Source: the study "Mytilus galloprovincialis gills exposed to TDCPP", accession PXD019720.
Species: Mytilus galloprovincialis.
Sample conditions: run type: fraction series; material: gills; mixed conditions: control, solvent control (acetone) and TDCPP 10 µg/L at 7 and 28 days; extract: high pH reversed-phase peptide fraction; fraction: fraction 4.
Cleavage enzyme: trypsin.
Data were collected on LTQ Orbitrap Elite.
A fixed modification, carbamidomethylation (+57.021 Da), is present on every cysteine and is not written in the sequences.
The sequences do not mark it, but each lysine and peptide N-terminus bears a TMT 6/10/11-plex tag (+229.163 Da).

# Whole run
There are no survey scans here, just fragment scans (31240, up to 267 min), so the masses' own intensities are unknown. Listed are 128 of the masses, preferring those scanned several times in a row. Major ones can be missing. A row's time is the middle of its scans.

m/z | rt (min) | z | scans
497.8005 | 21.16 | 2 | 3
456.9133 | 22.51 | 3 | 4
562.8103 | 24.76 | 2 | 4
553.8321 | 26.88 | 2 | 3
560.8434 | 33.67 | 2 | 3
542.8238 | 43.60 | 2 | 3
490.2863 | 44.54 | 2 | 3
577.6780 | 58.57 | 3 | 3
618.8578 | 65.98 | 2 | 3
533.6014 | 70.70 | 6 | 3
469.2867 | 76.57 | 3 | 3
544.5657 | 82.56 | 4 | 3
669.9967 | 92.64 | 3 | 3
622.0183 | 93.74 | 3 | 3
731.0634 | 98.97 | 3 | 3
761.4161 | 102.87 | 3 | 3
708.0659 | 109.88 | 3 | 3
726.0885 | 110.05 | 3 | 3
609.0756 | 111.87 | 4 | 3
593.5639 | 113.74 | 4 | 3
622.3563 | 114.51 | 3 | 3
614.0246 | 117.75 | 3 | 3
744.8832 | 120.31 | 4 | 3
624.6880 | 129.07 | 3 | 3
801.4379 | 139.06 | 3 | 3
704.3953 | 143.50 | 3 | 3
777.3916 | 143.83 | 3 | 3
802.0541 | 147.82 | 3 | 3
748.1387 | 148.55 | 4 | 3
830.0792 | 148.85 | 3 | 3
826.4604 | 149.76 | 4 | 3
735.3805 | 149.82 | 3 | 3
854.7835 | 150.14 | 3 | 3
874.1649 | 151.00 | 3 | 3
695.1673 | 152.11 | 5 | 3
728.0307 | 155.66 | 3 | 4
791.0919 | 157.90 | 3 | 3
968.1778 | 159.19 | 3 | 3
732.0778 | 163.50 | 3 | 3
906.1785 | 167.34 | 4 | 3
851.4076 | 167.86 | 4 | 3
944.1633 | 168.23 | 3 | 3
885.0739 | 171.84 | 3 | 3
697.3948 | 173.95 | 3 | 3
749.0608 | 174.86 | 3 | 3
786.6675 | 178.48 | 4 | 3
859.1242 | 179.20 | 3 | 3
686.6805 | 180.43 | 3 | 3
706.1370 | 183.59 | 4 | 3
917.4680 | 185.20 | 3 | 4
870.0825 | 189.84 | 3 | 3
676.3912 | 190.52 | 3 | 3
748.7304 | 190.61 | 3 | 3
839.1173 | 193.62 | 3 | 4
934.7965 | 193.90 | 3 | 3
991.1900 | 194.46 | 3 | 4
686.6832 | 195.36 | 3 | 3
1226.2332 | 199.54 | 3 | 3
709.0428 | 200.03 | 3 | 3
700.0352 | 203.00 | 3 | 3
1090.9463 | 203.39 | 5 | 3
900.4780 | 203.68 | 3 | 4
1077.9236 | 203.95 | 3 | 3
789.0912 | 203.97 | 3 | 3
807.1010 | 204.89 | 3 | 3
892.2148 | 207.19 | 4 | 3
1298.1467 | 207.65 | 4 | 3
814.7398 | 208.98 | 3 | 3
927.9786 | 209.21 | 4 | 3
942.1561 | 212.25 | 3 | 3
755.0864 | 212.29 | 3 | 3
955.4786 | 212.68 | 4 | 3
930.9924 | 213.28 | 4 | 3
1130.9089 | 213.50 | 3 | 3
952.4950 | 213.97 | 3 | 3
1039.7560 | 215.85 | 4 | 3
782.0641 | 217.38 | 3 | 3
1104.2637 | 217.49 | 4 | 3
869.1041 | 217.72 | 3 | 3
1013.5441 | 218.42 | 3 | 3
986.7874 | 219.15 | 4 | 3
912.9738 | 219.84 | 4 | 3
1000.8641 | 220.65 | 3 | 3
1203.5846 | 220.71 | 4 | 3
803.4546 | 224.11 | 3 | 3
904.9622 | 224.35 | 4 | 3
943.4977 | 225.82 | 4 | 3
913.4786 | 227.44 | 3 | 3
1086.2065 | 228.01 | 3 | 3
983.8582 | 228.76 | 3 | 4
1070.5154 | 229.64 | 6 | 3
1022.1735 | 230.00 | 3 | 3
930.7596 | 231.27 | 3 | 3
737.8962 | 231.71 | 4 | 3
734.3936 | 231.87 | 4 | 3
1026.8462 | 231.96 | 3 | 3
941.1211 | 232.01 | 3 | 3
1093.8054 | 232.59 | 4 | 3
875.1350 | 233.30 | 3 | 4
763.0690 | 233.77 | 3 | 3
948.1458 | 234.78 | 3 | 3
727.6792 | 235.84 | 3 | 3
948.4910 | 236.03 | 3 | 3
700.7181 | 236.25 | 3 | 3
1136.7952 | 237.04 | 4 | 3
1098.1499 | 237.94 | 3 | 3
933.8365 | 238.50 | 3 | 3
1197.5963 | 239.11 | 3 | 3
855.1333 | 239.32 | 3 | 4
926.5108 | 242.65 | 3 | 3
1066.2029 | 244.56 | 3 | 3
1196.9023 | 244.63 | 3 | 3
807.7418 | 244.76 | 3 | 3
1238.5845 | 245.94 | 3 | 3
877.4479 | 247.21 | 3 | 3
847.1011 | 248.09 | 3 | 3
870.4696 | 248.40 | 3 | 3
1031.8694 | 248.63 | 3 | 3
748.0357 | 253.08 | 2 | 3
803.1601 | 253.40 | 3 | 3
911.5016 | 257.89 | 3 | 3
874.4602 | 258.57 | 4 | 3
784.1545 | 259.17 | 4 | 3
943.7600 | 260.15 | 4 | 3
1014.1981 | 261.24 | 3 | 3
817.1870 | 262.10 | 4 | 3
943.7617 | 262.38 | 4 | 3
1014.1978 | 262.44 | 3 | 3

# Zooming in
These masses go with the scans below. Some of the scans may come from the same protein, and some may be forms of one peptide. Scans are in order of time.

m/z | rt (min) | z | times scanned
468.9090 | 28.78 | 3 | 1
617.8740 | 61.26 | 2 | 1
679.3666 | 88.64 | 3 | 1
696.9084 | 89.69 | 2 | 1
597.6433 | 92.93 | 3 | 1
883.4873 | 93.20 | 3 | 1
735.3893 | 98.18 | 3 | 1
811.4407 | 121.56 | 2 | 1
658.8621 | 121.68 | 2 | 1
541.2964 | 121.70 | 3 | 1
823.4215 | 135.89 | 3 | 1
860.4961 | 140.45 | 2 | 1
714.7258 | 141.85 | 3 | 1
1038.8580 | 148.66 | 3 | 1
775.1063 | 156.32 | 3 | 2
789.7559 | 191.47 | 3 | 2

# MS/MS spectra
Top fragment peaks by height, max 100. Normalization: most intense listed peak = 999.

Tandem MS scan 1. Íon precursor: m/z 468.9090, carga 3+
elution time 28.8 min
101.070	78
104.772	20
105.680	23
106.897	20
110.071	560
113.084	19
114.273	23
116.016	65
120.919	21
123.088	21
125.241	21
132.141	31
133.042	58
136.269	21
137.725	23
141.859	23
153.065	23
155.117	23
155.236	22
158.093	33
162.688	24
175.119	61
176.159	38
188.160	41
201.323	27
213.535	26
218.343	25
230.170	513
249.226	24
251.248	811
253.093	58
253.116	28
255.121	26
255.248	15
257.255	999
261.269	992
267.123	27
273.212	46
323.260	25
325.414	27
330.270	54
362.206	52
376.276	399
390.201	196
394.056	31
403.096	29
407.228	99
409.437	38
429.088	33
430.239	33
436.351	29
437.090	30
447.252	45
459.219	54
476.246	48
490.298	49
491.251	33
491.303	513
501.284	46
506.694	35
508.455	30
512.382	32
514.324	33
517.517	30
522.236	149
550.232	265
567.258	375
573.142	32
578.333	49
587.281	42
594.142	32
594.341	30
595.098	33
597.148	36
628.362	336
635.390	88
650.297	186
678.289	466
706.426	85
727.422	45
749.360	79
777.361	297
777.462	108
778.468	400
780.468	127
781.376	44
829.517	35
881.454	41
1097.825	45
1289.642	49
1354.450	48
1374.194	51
Fragment annotation: {"376.276": "y1", "491.303": "y2", "628.362": "y3", "390.201": "b1", "550.232": "b2", "678.289": "b3", "777.361": "b4", "362.206": "a1", "522.236": "a2", "650.297": "a3", "749.360": "a4", "101.070": "imm(Q)", "110.071": "imm(H)", "133.042": "imm(C(cam))", "230.170": "whole tag"}
Possible sequences:
#1 CCQVHDK (99%)
Source protein: phospholipase A2 (AM593_00911, A0A3L5TSU9)

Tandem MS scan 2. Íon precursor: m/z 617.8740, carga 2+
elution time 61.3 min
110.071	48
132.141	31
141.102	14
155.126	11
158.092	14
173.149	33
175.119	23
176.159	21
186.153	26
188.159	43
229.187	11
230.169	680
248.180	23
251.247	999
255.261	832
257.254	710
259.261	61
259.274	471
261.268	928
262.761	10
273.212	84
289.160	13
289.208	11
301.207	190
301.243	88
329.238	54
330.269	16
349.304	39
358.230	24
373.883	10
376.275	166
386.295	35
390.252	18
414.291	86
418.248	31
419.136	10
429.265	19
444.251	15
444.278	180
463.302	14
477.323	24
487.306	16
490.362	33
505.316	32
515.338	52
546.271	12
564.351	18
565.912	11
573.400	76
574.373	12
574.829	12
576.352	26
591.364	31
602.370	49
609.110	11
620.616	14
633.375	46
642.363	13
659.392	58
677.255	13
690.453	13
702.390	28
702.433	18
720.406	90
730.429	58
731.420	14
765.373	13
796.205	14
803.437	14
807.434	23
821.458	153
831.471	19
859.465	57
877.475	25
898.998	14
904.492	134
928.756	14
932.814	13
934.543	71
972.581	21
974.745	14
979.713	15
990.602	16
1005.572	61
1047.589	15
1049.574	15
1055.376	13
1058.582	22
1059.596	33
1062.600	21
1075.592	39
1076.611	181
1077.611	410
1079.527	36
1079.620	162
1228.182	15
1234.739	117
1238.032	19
Fragment annotation: {"376.275": "y1", "505.316": "y2", "576.352": "y3", "633.375": "y4", "720.406": "y5", "821.458": "y6", "934.543": "y7", "301.207": "b1", "414.291": "b2", "515.338": "b3", "602.370": "b4", "659.392": "b5", "730.429": "b6", "859.465": "b7", "487.306": "y2-H2O", "803.437": "y6-H2O", "273.212": "a1", "386.295": "a2", "574.373": "a4", "702.433": "a6", "831.471": "a7", "1234.739": "prec", "230.169": "whole tag"}
Possible sequences:
#1 AITSGAEK (99%)
Source protein: Ubiquinone biosynthesis protein (MGAL_10B028288, A0A8B6CAT7)

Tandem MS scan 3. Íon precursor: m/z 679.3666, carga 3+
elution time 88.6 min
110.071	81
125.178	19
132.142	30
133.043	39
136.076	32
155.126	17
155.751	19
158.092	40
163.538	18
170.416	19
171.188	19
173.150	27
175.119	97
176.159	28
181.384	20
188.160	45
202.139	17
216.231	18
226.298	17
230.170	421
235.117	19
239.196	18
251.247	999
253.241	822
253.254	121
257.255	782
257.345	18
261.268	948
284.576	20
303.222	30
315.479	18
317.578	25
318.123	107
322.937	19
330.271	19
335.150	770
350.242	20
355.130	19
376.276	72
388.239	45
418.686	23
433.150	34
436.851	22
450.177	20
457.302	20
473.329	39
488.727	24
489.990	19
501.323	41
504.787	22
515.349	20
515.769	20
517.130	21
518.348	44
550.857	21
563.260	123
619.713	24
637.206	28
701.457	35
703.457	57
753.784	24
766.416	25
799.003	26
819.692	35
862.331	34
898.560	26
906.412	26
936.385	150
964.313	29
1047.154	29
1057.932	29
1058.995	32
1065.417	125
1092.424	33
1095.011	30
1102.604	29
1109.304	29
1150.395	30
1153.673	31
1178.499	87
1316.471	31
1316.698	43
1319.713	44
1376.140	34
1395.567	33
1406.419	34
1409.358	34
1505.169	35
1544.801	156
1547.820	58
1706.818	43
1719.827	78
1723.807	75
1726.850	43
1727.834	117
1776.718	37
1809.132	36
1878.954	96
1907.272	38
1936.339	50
Fragment annotation: {"175.119": "y1", "335.150": "y2", "450.177": "y3", "563.260": "y4", "936.385": "y8", "1065.417": "y9", "1178.499": "y10", "388.239": "b2", "501.323": "b3", "550.857": "b6 2+", "158.092": "y1-NH3", "318.123": "y2-NH3", "433.150": "y3-NH3", "862.331": "y7-NH3", "303.222": "a1", "473.329": "a3", "133.043": "imm(C(cam))", "230.170": "whole tag"}
Possible sequences:
#1 TGLKLEGNSDIDCR (99%)
Source protein: Uncharacterized protein (MGAL_10B039392, A0A8B6ENM9)

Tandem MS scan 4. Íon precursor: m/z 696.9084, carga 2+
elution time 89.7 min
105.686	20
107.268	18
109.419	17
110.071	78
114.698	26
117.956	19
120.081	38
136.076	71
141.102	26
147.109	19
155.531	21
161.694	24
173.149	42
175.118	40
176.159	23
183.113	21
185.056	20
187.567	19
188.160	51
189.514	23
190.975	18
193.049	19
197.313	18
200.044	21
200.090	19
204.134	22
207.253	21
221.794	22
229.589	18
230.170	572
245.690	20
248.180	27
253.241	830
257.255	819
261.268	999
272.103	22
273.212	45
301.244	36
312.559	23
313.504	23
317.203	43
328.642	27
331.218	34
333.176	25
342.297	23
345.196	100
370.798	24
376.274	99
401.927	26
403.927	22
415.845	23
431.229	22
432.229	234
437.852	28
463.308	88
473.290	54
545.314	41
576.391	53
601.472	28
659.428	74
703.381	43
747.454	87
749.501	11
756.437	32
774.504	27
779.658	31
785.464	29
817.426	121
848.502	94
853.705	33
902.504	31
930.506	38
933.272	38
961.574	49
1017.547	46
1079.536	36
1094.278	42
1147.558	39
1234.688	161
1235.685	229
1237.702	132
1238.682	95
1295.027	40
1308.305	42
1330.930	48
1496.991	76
Fragment annotation: {"376.274": "y1", "463.308": "y2", "576.391": "y3", "747.454": "y5", "848.502": "y6", "961.574": "y7", "317.203": "b1", "432.229": "b2", "545.314": "b3", "703.381": "b5", "817.426": "b6", "930.506": "b7", "1017.547": "b8", "230.170": "whole tag"}
Possible sequences:
#1 SDITGNISK (90%)
Source protein: Glycolipid transfer protein domain-containing protein (MGAL_10B048672, A0A8B6DVV7)

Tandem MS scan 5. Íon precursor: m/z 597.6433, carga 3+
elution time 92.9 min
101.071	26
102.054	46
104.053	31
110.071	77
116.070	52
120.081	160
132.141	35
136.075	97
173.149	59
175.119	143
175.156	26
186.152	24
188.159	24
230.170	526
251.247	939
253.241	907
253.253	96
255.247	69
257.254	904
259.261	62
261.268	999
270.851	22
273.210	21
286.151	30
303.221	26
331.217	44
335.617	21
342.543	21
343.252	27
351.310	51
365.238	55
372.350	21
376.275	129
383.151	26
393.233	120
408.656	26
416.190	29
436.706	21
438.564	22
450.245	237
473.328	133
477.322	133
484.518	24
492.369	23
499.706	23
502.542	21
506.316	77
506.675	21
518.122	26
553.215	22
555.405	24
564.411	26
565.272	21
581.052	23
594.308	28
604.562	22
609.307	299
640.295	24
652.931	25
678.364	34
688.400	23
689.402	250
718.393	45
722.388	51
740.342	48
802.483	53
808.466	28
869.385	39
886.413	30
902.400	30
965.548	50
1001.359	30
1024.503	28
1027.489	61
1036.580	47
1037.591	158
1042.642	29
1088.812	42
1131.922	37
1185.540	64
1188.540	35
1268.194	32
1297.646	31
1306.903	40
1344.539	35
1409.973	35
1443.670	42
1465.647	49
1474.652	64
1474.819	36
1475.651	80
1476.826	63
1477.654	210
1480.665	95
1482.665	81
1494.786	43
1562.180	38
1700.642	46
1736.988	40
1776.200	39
Fragment annotation: {"175.119": "y1", "450.245": "y3", "565.272": "y4", "1297.646": "y8", "331.217": "b1", "609.307": "b3", "740.342": "b4", "869.385": "b5", "286.151": "y2-NH3", "1443.670": "y9-NH3", "303.221": "a1", "101.071": "imm(Q)", "102.054": "imm(E)", "104.053": "imm(M)", "120.081": "imm(F)", "136.075": "imm(Y)", "230.170": "whole tag"}
Possible sequences:
#1 TYDMEKDFQR (90%)
Source protein: Mitochondrial cytochrome c oxidase subunit VIc/VIIs domain-containing protein (MGAL_10B042912, A0A8B6G918)

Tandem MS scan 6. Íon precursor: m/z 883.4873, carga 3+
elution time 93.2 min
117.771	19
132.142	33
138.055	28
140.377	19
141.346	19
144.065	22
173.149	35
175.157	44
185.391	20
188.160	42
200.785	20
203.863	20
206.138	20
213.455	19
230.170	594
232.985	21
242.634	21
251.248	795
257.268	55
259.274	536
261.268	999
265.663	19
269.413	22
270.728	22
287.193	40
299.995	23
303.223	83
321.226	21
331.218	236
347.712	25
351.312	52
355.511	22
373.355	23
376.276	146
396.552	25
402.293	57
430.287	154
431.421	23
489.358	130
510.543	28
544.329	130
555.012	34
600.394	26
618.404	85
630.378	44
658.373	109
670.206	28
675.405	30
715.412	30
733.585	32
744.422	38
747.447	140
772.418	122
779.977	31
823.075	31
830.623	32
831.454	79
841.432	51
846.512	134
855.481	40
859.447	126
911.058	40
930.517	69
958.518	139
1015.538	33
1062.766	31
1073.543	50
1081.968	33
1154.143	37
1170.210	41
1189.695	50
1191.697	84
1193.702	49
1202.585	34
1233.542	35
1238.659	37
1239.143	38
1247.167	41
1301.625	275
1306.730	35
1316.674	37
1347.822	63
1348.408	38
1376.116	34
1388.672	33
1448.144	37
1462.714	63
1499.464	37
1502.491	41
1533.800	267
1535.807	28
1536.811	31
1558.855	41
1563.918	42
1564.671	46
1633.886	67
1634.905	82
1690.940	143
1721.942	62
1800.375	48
Fragment annotation: {"376.276": "y1", "489.358": "y2", "618.404": "y3", "747.447": "y4", "846.512": "y5", "1347.822": "y8", "1690.940": "y13", "331.218": "b1", "430.287": "b2", "544.329": "b3", "658.373": "b4", "772.418": "b5", "859.447": "b6", "958.518": "b7", "1015.538": "b8", "1301.625": "b12", "1388.672": "b13", "600.394": "y3-H2O", "930.517": "y15-NH3 2+", "841.432": "b6-H2O", "303.223": "a1", "402.293": "a2", "630.378": "a4", "744.422": "a5", "831.454": "a6", "230.170": "whole tag"}
Possible sequences:
#1 TVNNNSVGGGGDSGKVEELK (99%)
Source protein: Microtubule-associated protein RP/EB family member 1 (MGAL_10B003077, A0A8B6D1I6)

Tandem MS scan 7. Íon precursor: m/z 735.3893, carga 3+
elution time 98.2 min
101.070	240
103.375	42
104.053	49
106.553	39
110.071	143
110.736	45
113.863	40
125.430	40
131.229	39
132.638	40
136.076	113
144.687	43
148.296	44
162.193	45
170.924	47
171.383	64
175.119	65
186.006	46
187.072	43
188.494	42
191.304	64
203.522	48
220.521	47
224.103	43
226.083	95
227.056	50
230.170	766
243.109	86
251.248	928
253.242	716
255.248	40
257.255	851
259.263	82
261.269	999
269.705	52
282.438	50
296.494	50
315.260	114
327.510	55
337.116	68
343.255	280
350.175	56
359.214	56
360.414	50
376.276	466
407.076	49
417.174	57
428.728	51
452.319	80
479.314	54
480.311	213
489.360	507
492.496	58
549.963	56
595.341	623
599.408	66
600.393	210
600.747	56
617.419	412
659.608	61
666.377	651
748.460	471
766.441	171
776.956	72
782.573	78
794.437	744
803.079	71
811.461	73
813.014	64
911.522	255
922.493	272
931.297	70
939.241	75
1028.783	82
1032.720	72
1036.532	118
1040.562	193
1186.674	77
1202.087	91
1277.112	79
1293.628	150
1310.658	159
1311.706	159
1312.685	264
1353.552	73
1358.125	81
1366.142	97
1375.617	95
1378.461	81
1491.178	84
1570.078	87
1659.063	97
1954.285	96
Fragment annotation: {"376.276": "y1", "489.360": "y2", "617.419": "y3", "748.460": "y4", "911.522": "y5", "1040.562": "y6", "343.255": "b1", "480.311": "b2", "595.341": "b3", "666.377": "b4", "794.437": "b5", "922.493": "b6", "1036.532": "b7", "1293.628": "b9", "599.408": "y3-H2O", "600.393": "y3-NH3", "315.260": "a1", "452.319": "a2", "766.441": "a5", "101.070": "imm(Q)", "104.053": "imm(M)", "110.071": "imm(H)", "136.076": "imm(Y)", "230.170": "whole tag"}
Possible sequences:
#1 LHDAQQNQEYMQLK (99%)
Source protein: Golgi integral membrane protein 4 (MGAL_10B053528, A0A8B6G398)

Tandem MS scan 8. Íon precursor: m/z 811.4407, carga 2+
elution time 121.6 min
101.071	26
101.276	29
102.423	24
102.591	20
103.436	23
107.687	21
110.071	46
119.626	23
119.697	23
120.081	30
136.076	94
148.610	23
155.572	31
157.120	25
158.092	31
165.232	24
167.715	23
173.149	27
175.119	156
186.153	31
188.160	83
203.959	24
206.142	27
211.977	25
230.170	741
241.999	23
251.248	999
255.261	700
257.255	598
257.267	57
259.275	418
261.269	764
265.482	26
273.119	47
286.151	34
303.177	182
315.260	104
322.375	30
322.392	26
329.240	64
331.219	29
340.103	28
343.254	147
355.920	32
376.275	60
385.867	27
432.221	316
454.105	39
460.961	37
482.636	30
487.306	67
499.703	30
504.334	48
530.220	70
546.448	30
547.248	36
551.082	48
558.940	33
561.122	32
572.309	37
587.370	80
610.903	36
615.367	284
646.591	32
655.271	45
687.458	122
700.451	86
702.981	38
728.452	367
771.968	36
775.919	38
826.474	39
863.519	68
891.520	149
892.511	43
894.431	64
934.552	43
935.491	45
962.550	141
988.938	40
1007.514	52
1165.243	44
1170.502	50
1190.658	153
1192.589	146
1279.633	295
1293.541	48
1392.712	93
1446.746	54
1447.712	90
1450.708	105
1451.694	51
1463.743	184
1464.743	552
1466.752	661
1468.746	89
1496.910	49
Fragment annotation: {"175.119": "y1", "303.177": "y2", "432.221": "y3", "547.248": "y4", "894.431": "y7", "1007.514": "y8", "1192.589": "y10", "1279.633": "y11", "343.254": "b1", "487.306": "b3", "615.367": "b4", "728.452": "b5", "891.520": "b6", "962.550": "b7", "1190.658": "b9", "158.092": "y1-NH3", "286.151": "y2-NH3", "530.220": "y4-NH3", "315.260": "a1", "587.370": "a4", "700.451": "a5", "863.519": "a6", "934.552": "a7", "273.119": "internal SGQ", "101.071": "imm(Q)", "136.076": "imm(Y)", "230.170": "whole tag"}
Possible sequences:
#1 LSGQLYAIDEQR (99%)
Source protein: DUF5580 domain-containing protein (MGAL_10B053419, A0A8B6D7Z3)

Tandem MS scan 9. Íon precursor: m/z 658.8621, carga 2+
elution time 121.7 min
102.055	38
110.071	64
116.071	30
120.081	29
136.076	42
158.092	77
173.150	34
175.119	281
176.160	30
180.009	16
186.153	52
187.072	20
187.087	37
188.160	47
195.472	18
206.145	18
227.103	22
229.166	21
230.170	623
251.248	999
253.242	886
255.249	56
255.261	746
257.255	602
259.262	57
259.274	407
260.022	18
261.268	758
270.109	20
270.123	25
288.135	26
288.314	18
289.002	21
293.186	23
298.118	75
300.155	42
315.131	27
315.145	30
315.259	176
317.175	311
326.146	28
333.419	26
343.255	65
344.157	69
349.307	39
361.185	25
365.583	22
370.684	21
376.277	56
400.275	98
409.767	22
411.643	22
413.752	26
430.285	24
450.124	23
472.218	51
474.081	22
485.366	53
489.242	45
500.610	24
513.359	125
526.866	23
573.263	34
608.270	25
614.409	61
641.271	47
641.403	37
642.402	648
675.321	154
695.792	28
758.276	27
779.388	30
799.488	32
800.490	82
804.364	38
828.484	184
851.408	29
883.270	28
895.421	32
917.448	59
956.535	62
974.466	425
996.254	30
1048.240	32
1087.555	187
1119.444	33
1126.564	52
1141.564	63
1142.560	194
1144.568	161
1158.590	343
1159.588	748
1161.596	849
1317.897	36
Fragment annotation: {"175.119": "y1", "361.185": "y3", "489.242": "y4", "675.321": "y5", "804.364": "y6", "917.448": "y7", "974.466": "y8", "343.255": "b1", "400.275": "b2", "513.359": "b3", "642.402": "b4", "828.484": "b5", "956.535": "b6", "158.092": "y1-NH3", "344.157": "y3-NH3", "472.218": "y4-NH3", "315.259": "a1", "485.366": "a3", "614.409": "a4", "800.490": "a5", "300.155": "internal GLE", "315.131": "internal QGE", "102.055": "imm(E)", "230.170": "whole tag"}
Possible sequences:
#1 LGLEWQGER (99%)
Source protein: Uncharacterized protein (MGAL_10B020840, A0A8B6FGP2)

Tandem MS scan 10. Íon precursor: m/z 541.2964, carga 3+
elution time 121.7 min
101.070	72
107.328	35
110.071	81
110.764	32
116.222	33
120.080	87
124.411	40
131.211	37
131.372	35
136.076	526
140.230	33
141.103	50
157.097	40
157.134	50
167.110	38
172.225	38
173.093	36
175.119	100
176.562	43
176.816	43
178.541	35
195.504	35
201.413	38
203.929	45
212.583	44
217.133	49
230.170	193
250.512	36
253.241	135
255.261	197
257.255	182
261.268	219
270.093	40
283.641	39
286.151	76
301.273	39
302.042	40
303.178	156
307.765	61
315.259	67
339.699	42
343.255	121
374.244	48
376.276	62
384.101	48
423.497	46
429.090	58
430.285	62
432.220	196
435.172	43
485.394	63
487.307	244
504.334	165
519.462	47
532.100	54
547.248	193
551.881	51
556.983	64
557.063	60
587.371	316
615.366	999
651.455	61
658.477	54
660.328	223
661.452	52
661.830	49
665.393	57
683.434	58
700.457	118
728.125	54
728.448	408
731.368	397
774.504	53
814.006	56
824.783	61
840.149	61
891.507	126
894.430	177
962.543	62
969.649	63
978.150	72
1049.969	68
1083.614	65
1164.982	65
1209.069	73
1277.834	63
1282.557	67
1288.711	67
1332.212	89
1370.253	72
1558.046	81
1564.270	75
Same neutral mass as scan 8, at another charge and at about the same time. The peaks in common include that scan's b5, b6, b7, y1, y2, y3, y4 and y7.
Fragment annotation: {"175.119": "y1", "303.178": "y2", "432.220": "y3", "547.248": "y4", "660.328": "y5", "731.368": "y6", "894.430": "y7", "343.255": "b1", "430.285": "b2", "487.307": "b3", "615.366": "b4", "728.448": "b5", "891.507": "b6", "962.543": "b7", "286.151": "y2-NH3", "315.259": "a1", "587.371": "a4", "700.457": "a5", "101.070": "imm(Q)", "136.076": "imm(Y)", "230.170": "whole tag"}
Possible sequences:
#1 LSGQLYAIDEQR (99%)
Source protein: DUF5580 domain-containing protein (MGAL_10B053419, A0A8B6D7Z3)

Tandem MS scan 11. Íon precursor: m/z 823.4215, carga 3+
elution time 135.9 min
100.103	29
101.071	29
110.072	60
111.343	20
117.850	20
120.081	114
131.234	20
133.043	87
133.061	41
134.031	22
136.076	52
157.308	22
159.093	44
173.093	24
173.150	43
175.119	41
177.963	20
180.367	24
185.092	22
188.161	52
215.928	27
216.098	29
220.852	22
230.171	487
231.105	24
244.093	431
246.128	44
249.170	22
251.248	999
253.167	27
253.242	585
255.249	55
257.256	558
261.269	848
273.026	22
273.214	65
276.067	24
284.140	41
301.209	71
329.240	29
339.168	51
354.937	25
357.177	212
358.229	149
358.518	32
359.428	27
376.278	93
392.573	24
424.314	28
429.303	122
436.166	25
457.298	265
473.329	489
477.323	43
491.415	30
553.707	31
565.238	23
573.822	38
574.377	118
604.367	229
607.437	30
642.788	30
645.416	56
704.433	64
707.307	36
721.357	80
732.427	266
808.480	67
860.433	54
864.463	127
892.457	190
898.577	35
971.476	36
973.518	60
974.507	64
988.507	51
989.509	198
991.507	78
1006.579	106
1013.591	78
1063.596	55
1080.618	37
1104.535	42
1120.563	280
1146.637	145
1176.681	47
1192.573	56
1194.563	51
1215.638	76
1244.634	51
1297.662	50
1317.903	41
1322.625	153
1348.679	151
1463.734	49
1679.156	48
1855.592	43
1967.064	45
Fragment annotation: {"721.357": "y4", "1146.637": "y8", "573.822": "y8 2+", "1348.679": "y10", "1463.734": "y11", "301.209": "b1", "358.229": "b2", "457.298": "b3", "604.367": "b4", "732.427": "b5", "892.457": "b6", "1120.563": "b8", "1322.625": "b10", "860.433": "y5-NH3", "973.518": "y6-NH3", "1244.634": "y9-NH3", "988.507": "b7-NH3", "273.214": "a1", "429.303": "a3", "704.433": "a5", "864.463": "a6", "436.166": "internal FQC", "101.071": "imm(Q)", "120.081": "imm(F)", "133.043": "imm(C(cam))", "230.171": "whole tag"}
Possible sequences:
#1 AGVFQCIDSN(+0.98)GVIRKDDD (99%)
Source protein: Mitochondrial cytochrome c oxidase subunit VIc/VIIs domain-containing protein (MGAL_10B042912, A0A8B6G918)

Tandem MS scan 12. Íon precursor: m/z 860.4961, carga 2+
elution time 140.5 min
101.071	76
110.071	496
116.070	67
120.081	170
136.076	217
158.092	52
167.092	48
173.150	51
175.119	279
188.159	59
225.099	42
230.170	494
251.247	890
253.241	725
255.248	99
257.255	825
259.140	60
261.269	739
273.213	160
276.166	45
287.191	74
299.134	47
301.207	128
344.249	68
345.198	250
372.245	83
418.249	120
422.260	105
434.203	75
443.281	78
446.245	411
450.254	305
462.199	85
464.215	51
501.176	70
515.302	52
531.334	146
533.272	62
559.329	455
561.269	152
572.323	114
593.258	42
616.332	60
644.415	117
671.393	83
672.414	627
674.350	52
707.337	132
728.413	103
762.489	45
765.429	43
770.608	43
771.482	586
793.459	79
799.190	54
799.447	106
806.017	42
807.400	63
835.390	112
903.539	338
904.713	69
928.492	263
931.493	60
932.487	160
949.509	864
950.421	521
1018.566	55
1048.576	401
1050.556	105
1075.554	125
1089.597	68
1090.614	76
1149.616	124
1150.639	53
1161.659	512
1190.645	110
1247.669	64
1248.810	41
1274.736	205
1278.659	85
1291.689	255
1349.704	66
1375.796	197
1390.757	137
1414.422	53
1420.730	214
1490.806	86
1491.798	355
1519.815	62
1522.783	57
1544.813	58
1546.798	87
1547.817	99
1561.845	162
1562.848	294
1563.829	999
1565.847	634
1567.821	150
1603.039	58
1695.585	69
Fragment annotation: {"175.119": "y1", "276.166": "y2", "765.429": "y7", "949.509": "y9", "1048.576": "y10", "1161.659": "y11", "1274.736": "y12", "1375.796": "y13", "345.198": "b1", "446.245": "b2", "559.329": "b3", "672.414": "b4", "771.482": "b5", "158.092": "y1-NH3", "259.140": "y2-NH3", "931.493": "y9-H2O", "932.487": "y9-NH3", "418.249": "a2", "531.334": "a3", "644.415": "a4", "299.134": "internal PSGG", "462.199": "internal PSGGY", "561.269": "internal PSGGYV", "136.076": "imm(Y)", "230.170": "whole tag"}
Possible sequences:
#1 DTIIVPSGGYVITR (99%)
Source protein: Uncharacterized protein (MGAL_10B039392, A0A8B6ENM9)

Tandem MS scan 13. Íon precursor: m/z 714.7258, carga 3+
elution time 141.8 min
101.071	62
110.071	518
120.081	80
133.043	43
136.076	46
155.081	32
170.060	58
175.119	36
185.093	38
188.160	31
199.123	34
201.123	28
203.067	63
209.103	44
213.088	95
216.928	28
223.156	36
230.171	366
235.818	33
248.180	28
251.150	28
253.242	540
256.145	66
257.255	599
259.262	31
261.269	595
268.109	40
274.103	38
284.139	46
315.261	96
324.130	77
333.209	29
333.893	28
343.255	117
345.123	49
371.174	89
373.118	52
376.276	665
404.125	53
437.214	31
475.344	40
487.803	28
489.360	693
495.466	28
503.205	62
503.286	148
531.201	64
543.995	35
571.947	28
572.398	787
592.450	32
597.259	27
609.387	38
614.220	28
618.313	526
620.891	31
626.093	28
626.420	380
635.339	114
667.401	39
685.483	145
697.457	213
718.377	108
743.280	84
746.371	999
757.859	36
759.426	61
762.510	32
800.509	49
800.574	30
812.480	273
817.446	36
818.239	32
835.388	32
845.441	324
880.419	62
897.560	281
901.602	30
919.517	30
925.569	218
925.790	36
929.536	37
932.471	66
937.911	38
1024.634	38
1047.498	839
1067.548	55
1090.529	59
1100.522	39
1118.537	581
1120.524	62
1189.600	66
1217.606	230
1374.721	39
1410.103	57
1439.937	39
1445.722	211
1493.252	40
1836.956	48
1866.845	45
Fragment annotation: {"376.276": "y1", "489.360": "y2", "626.420": "y3", "697.457": "y4", "812.480": "y5", "925.569": "y6", "1024.634": "y7", "343.255": "b1", "503.286": "b2", "618.313": "b3", "746.371": "b4", "845.441": "b5", "932.471": "b6", "1047.498": "b7", "1118.537": "b8", "1217.606": "b9", "1445.722": "b11", "609.387": "y3-NH3", "1100.522": "b8-H2O", "315.261": "a1", "718.377": "a4", "817.446": "a5", "203.067": "internal SD", "209.103": "internal AH", "223.156": "internal HL-CO", "251.150": "internal HL", "274.103": "internal SDA", "324.130": "internal DAH", "404.125": "internal CDQ", "437.214": "internal LDAH", "101.071": "imm(Q)", "110.071": "imm(H)", "133.043": "imm(C(cam))", "230.171": "whole tag"}
Possible sequences:
#1 ICDQVSDAVLDAHLK (99%)
Source protein: S-adenosylmethionine synthase (MGAL_10B001377, A0A8B6BFG4)

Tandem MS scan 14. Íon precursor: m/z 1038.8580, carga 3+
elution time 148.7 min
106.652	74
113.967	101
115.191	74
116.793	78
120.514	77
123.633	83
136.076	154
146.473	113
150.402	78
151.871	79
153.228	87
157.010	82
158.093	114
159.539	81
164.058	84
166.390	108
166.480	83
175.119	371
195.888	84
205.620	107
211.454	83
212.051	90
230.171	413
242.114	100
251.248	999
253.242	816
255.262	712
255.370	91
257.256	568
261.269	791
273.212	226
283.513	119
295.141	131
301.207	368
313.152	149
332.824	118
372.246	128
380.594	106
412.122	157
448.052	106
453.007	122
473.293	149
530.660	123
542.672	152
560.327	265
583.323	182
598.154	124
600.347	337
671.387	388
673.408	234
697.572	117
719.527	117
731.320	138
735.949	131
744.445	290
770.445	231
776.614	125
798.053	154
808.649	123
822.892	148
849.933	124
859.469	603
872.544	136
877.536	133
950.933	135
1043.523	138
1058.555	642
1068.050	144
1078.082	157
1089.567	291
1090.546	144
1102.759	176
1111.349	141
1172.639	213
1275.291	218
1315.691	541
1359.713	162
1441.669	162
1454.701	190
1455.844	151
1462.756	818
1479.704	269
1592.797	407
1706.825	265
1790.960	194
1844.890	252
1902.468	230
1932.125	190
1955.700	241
Fragment annotation: {"175.119": "y1", "600.347": "y5", "671.387": "y6", "770.445": "y7", "1058.555": "y10", "1315.691": "y13", "1462.756": "y14", "1706.825": "y16", "301.207": "b1", "372.246": "b2", "473.293": "b3", "560.327": "b4", "673.408": "b5", "744.445": "b6", "859.469": "b7", "1089.567": "b9", "158.093": "y1-NH3", "583.323": "y5-NH3", "1844.890": "y17-H2O", "273.212": "a1", "295.141": "internal PTN-H2O", "313.152": "internal PTN", "136.076": "imm(Y)", "230.171": "whole tag"}
Possible sequences:
#1 AATSLADTEYRDEFGSLSSNVAPTNLR (99%)
Source protein: Uncharacterized protein (MGAL_10B020840, A0A8B6FGP2)

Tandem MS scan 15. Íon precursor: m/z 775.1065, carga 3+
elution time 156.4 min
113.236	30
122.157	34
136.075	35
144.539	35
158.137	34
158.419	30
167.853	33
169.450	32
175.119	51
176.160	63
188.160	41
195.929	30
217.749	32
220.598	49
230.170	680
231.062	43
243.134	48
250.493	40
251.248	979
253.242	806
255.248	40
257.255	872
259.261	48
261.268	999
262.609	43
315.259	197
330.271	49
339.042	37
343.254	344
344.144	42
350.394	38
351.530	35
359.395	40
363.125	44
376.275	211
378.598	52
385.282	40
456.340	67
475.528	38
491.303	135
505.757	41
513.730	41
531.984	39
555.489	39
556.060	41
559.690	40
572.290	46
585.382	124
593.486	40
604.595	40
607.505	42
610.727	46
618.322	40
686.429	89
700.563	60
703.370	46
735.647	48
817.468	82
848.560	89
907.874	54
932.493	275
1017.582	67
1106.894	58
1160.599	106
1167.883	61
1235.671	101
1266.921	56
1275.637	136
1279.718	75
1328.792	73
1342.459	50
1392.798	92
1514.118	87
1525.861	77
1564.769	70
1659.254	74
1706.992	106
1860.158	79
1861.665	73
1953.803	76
Fragment annotation: {"376.275": "y1", "491.303": "y2", "848.560": "y3", "343.254": "b1", "456.340": "b2", "585.382": "b3", "686.429": "b4", "817.468": "b5", "932.493": "b6", "1160.599": "b8", "1275.637": "b9", "315.259": "a1", "230.170": "whole tag"}
Possible sequences:
#1 LIETMDLDDSLKDK (99%)
Source protein: 2-amino-3-carboxymuconate-6-semialdehyde decarboxylase (MGAL_10B011172, A0A8B6CKV7)

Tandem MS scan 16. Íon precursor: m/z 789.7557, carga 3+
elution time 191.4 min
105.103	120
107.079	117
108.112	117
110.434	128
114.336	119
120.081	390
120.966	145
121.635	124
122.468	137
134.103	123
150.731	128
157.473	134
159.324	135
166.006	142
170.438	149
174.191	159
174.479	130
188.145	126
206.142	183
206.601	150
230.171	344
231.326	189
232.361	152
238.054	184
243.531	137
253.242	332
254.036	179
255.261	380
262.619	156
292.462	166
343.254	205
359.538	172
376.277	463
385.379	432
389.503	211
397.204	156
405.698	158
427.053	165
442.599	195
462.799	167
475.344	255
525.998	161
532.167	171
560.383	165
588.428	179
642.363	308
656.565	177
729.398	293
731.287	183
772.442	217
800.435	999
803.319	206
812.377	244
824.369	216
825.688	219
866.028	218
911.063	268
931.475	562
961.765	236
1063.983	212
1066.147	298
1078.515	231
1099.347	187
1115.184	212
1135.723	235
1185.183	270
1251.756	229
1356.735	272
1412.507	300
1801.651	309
Fragment annotation: {"376.277": "y1", "475.344": "y2", "588.428": "y3", "343.254": "b1", "642.363": "b4", "729.398": "b5", "800.435": "b6", "931.475": "b7", "772.442": "a6", "120.081": "imm(F)", "230.171": "whole tag"}
Possible sequences:
#1 LPSDSAMFSAADEDLLVK (90%)
Source protein: DUF5580 domain-containing protein (MGAL_10B053419, A0A8B6D7Z3)

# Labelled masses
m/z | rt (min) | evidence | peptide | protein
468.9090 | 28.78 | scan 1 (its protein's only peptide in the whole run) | CCQVHDK | phospholipase A2 (A0A3L5TSU9) (rests on one peptide)
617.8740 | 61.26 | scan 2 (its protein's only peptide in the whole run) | AITSGAEK | Ubiquinone biosynthesis protein (A0A8B6CAT7) (rests on one peptide)
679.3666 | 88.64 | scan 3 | TGLKLEGNSDIDCR | Uncharacterized protein (A0A8B6ENM9)
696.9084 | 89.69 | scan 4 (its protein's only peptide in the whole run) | SDITGNISK | Glycolipid transfer protein domain-containing protein (A0A8B6DVV7) (rests on one peptide)
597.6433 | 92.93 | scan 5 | TYDMEKDFQR | Mitochondrial cytochrome c oxidase subunit VIc/VIIs domain-containing protein (A0A8B6G918)
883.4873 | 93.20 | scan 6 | TVNNNSVGGGGDSGKVEELK | Microtubule-associated protein RP/EB family member 1 (A0A8B6D1I6)
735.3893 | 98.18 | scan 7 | LHDAQQNQEYMQLK | Golgi integral membrane protein 4 (A0A8B6G398)
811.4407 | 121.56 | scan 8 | LSGQLYAIDEQR | DUF5580 domain-containing protein (A0A8B6D7Z3)
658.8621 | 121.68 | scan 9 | LGLEWQGER | Uncharacterized protein (A0A8B6FGP2)
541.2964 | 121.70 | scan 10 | LSGQLYAIDEQR | DUF5580 domain-containing protein (A0A8B6D7Z3)
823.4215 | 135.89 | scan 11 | AGVFQCIDSN(+0.98)GVIRKDDD | Mitochondrial cytochrome c oxidase subunit VIc/VIIs domain-containing protein (A0A8B6G918)
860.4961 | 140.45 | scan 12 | DTIIVPSGGYVITR | Uncharacterized protein (A0A8B6ENM9)
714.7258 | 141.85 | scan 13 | ICDQVSDAVLDAHLK | S-adenosylmethionine synthase (A0A8B6BFG4)
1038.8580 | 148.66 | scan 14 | AATSLADTEYRDEFGSLSSNVAPTNLR | Uncharacterized protein (A0A8B6FGP2)
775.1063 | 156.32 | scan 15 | LIETMDLDDSLKDK | 2-amino-3-carboxymuconate-6-semialdehyde decarboxylase (A0A8B6CKV7)
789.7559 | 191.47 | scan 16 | LPSDSAMFSAADEDLLVK | DUF5580 domain-containing protein (A0A8B6D7Z3)

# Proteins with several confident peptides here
- Scans 3 and 12: 2 peptides of Uncharacterized protein (MGAL_10B039392, A0A8B6ENM9). These scans cover residues 524-537 and 574-587 of its 718 residues.
- Scans 5 and 11: 2 peptides of Mitochondrial cytochrome c oxidase subunit VIc/VIIs domain-containing protein (MGAL_10B042912, A0A8B6G918). These scans cover residues 54-63 and 67-84 of its 84 residues.
- Scans 8, 10 and 16: 2 peptides of DUF5580 domain-containing protein (MGAL_10B053419, A0A8B6D7Z3). These scans cover residues 277-294 and 649-660 of its 724 residues.
- Scans 9 and 14: 2 peptides of Uncharacterized protein (MGAL_10B020840, A0A8B6FGP2). These scans cover residues 157-165 and 703-729 of its 820 residues.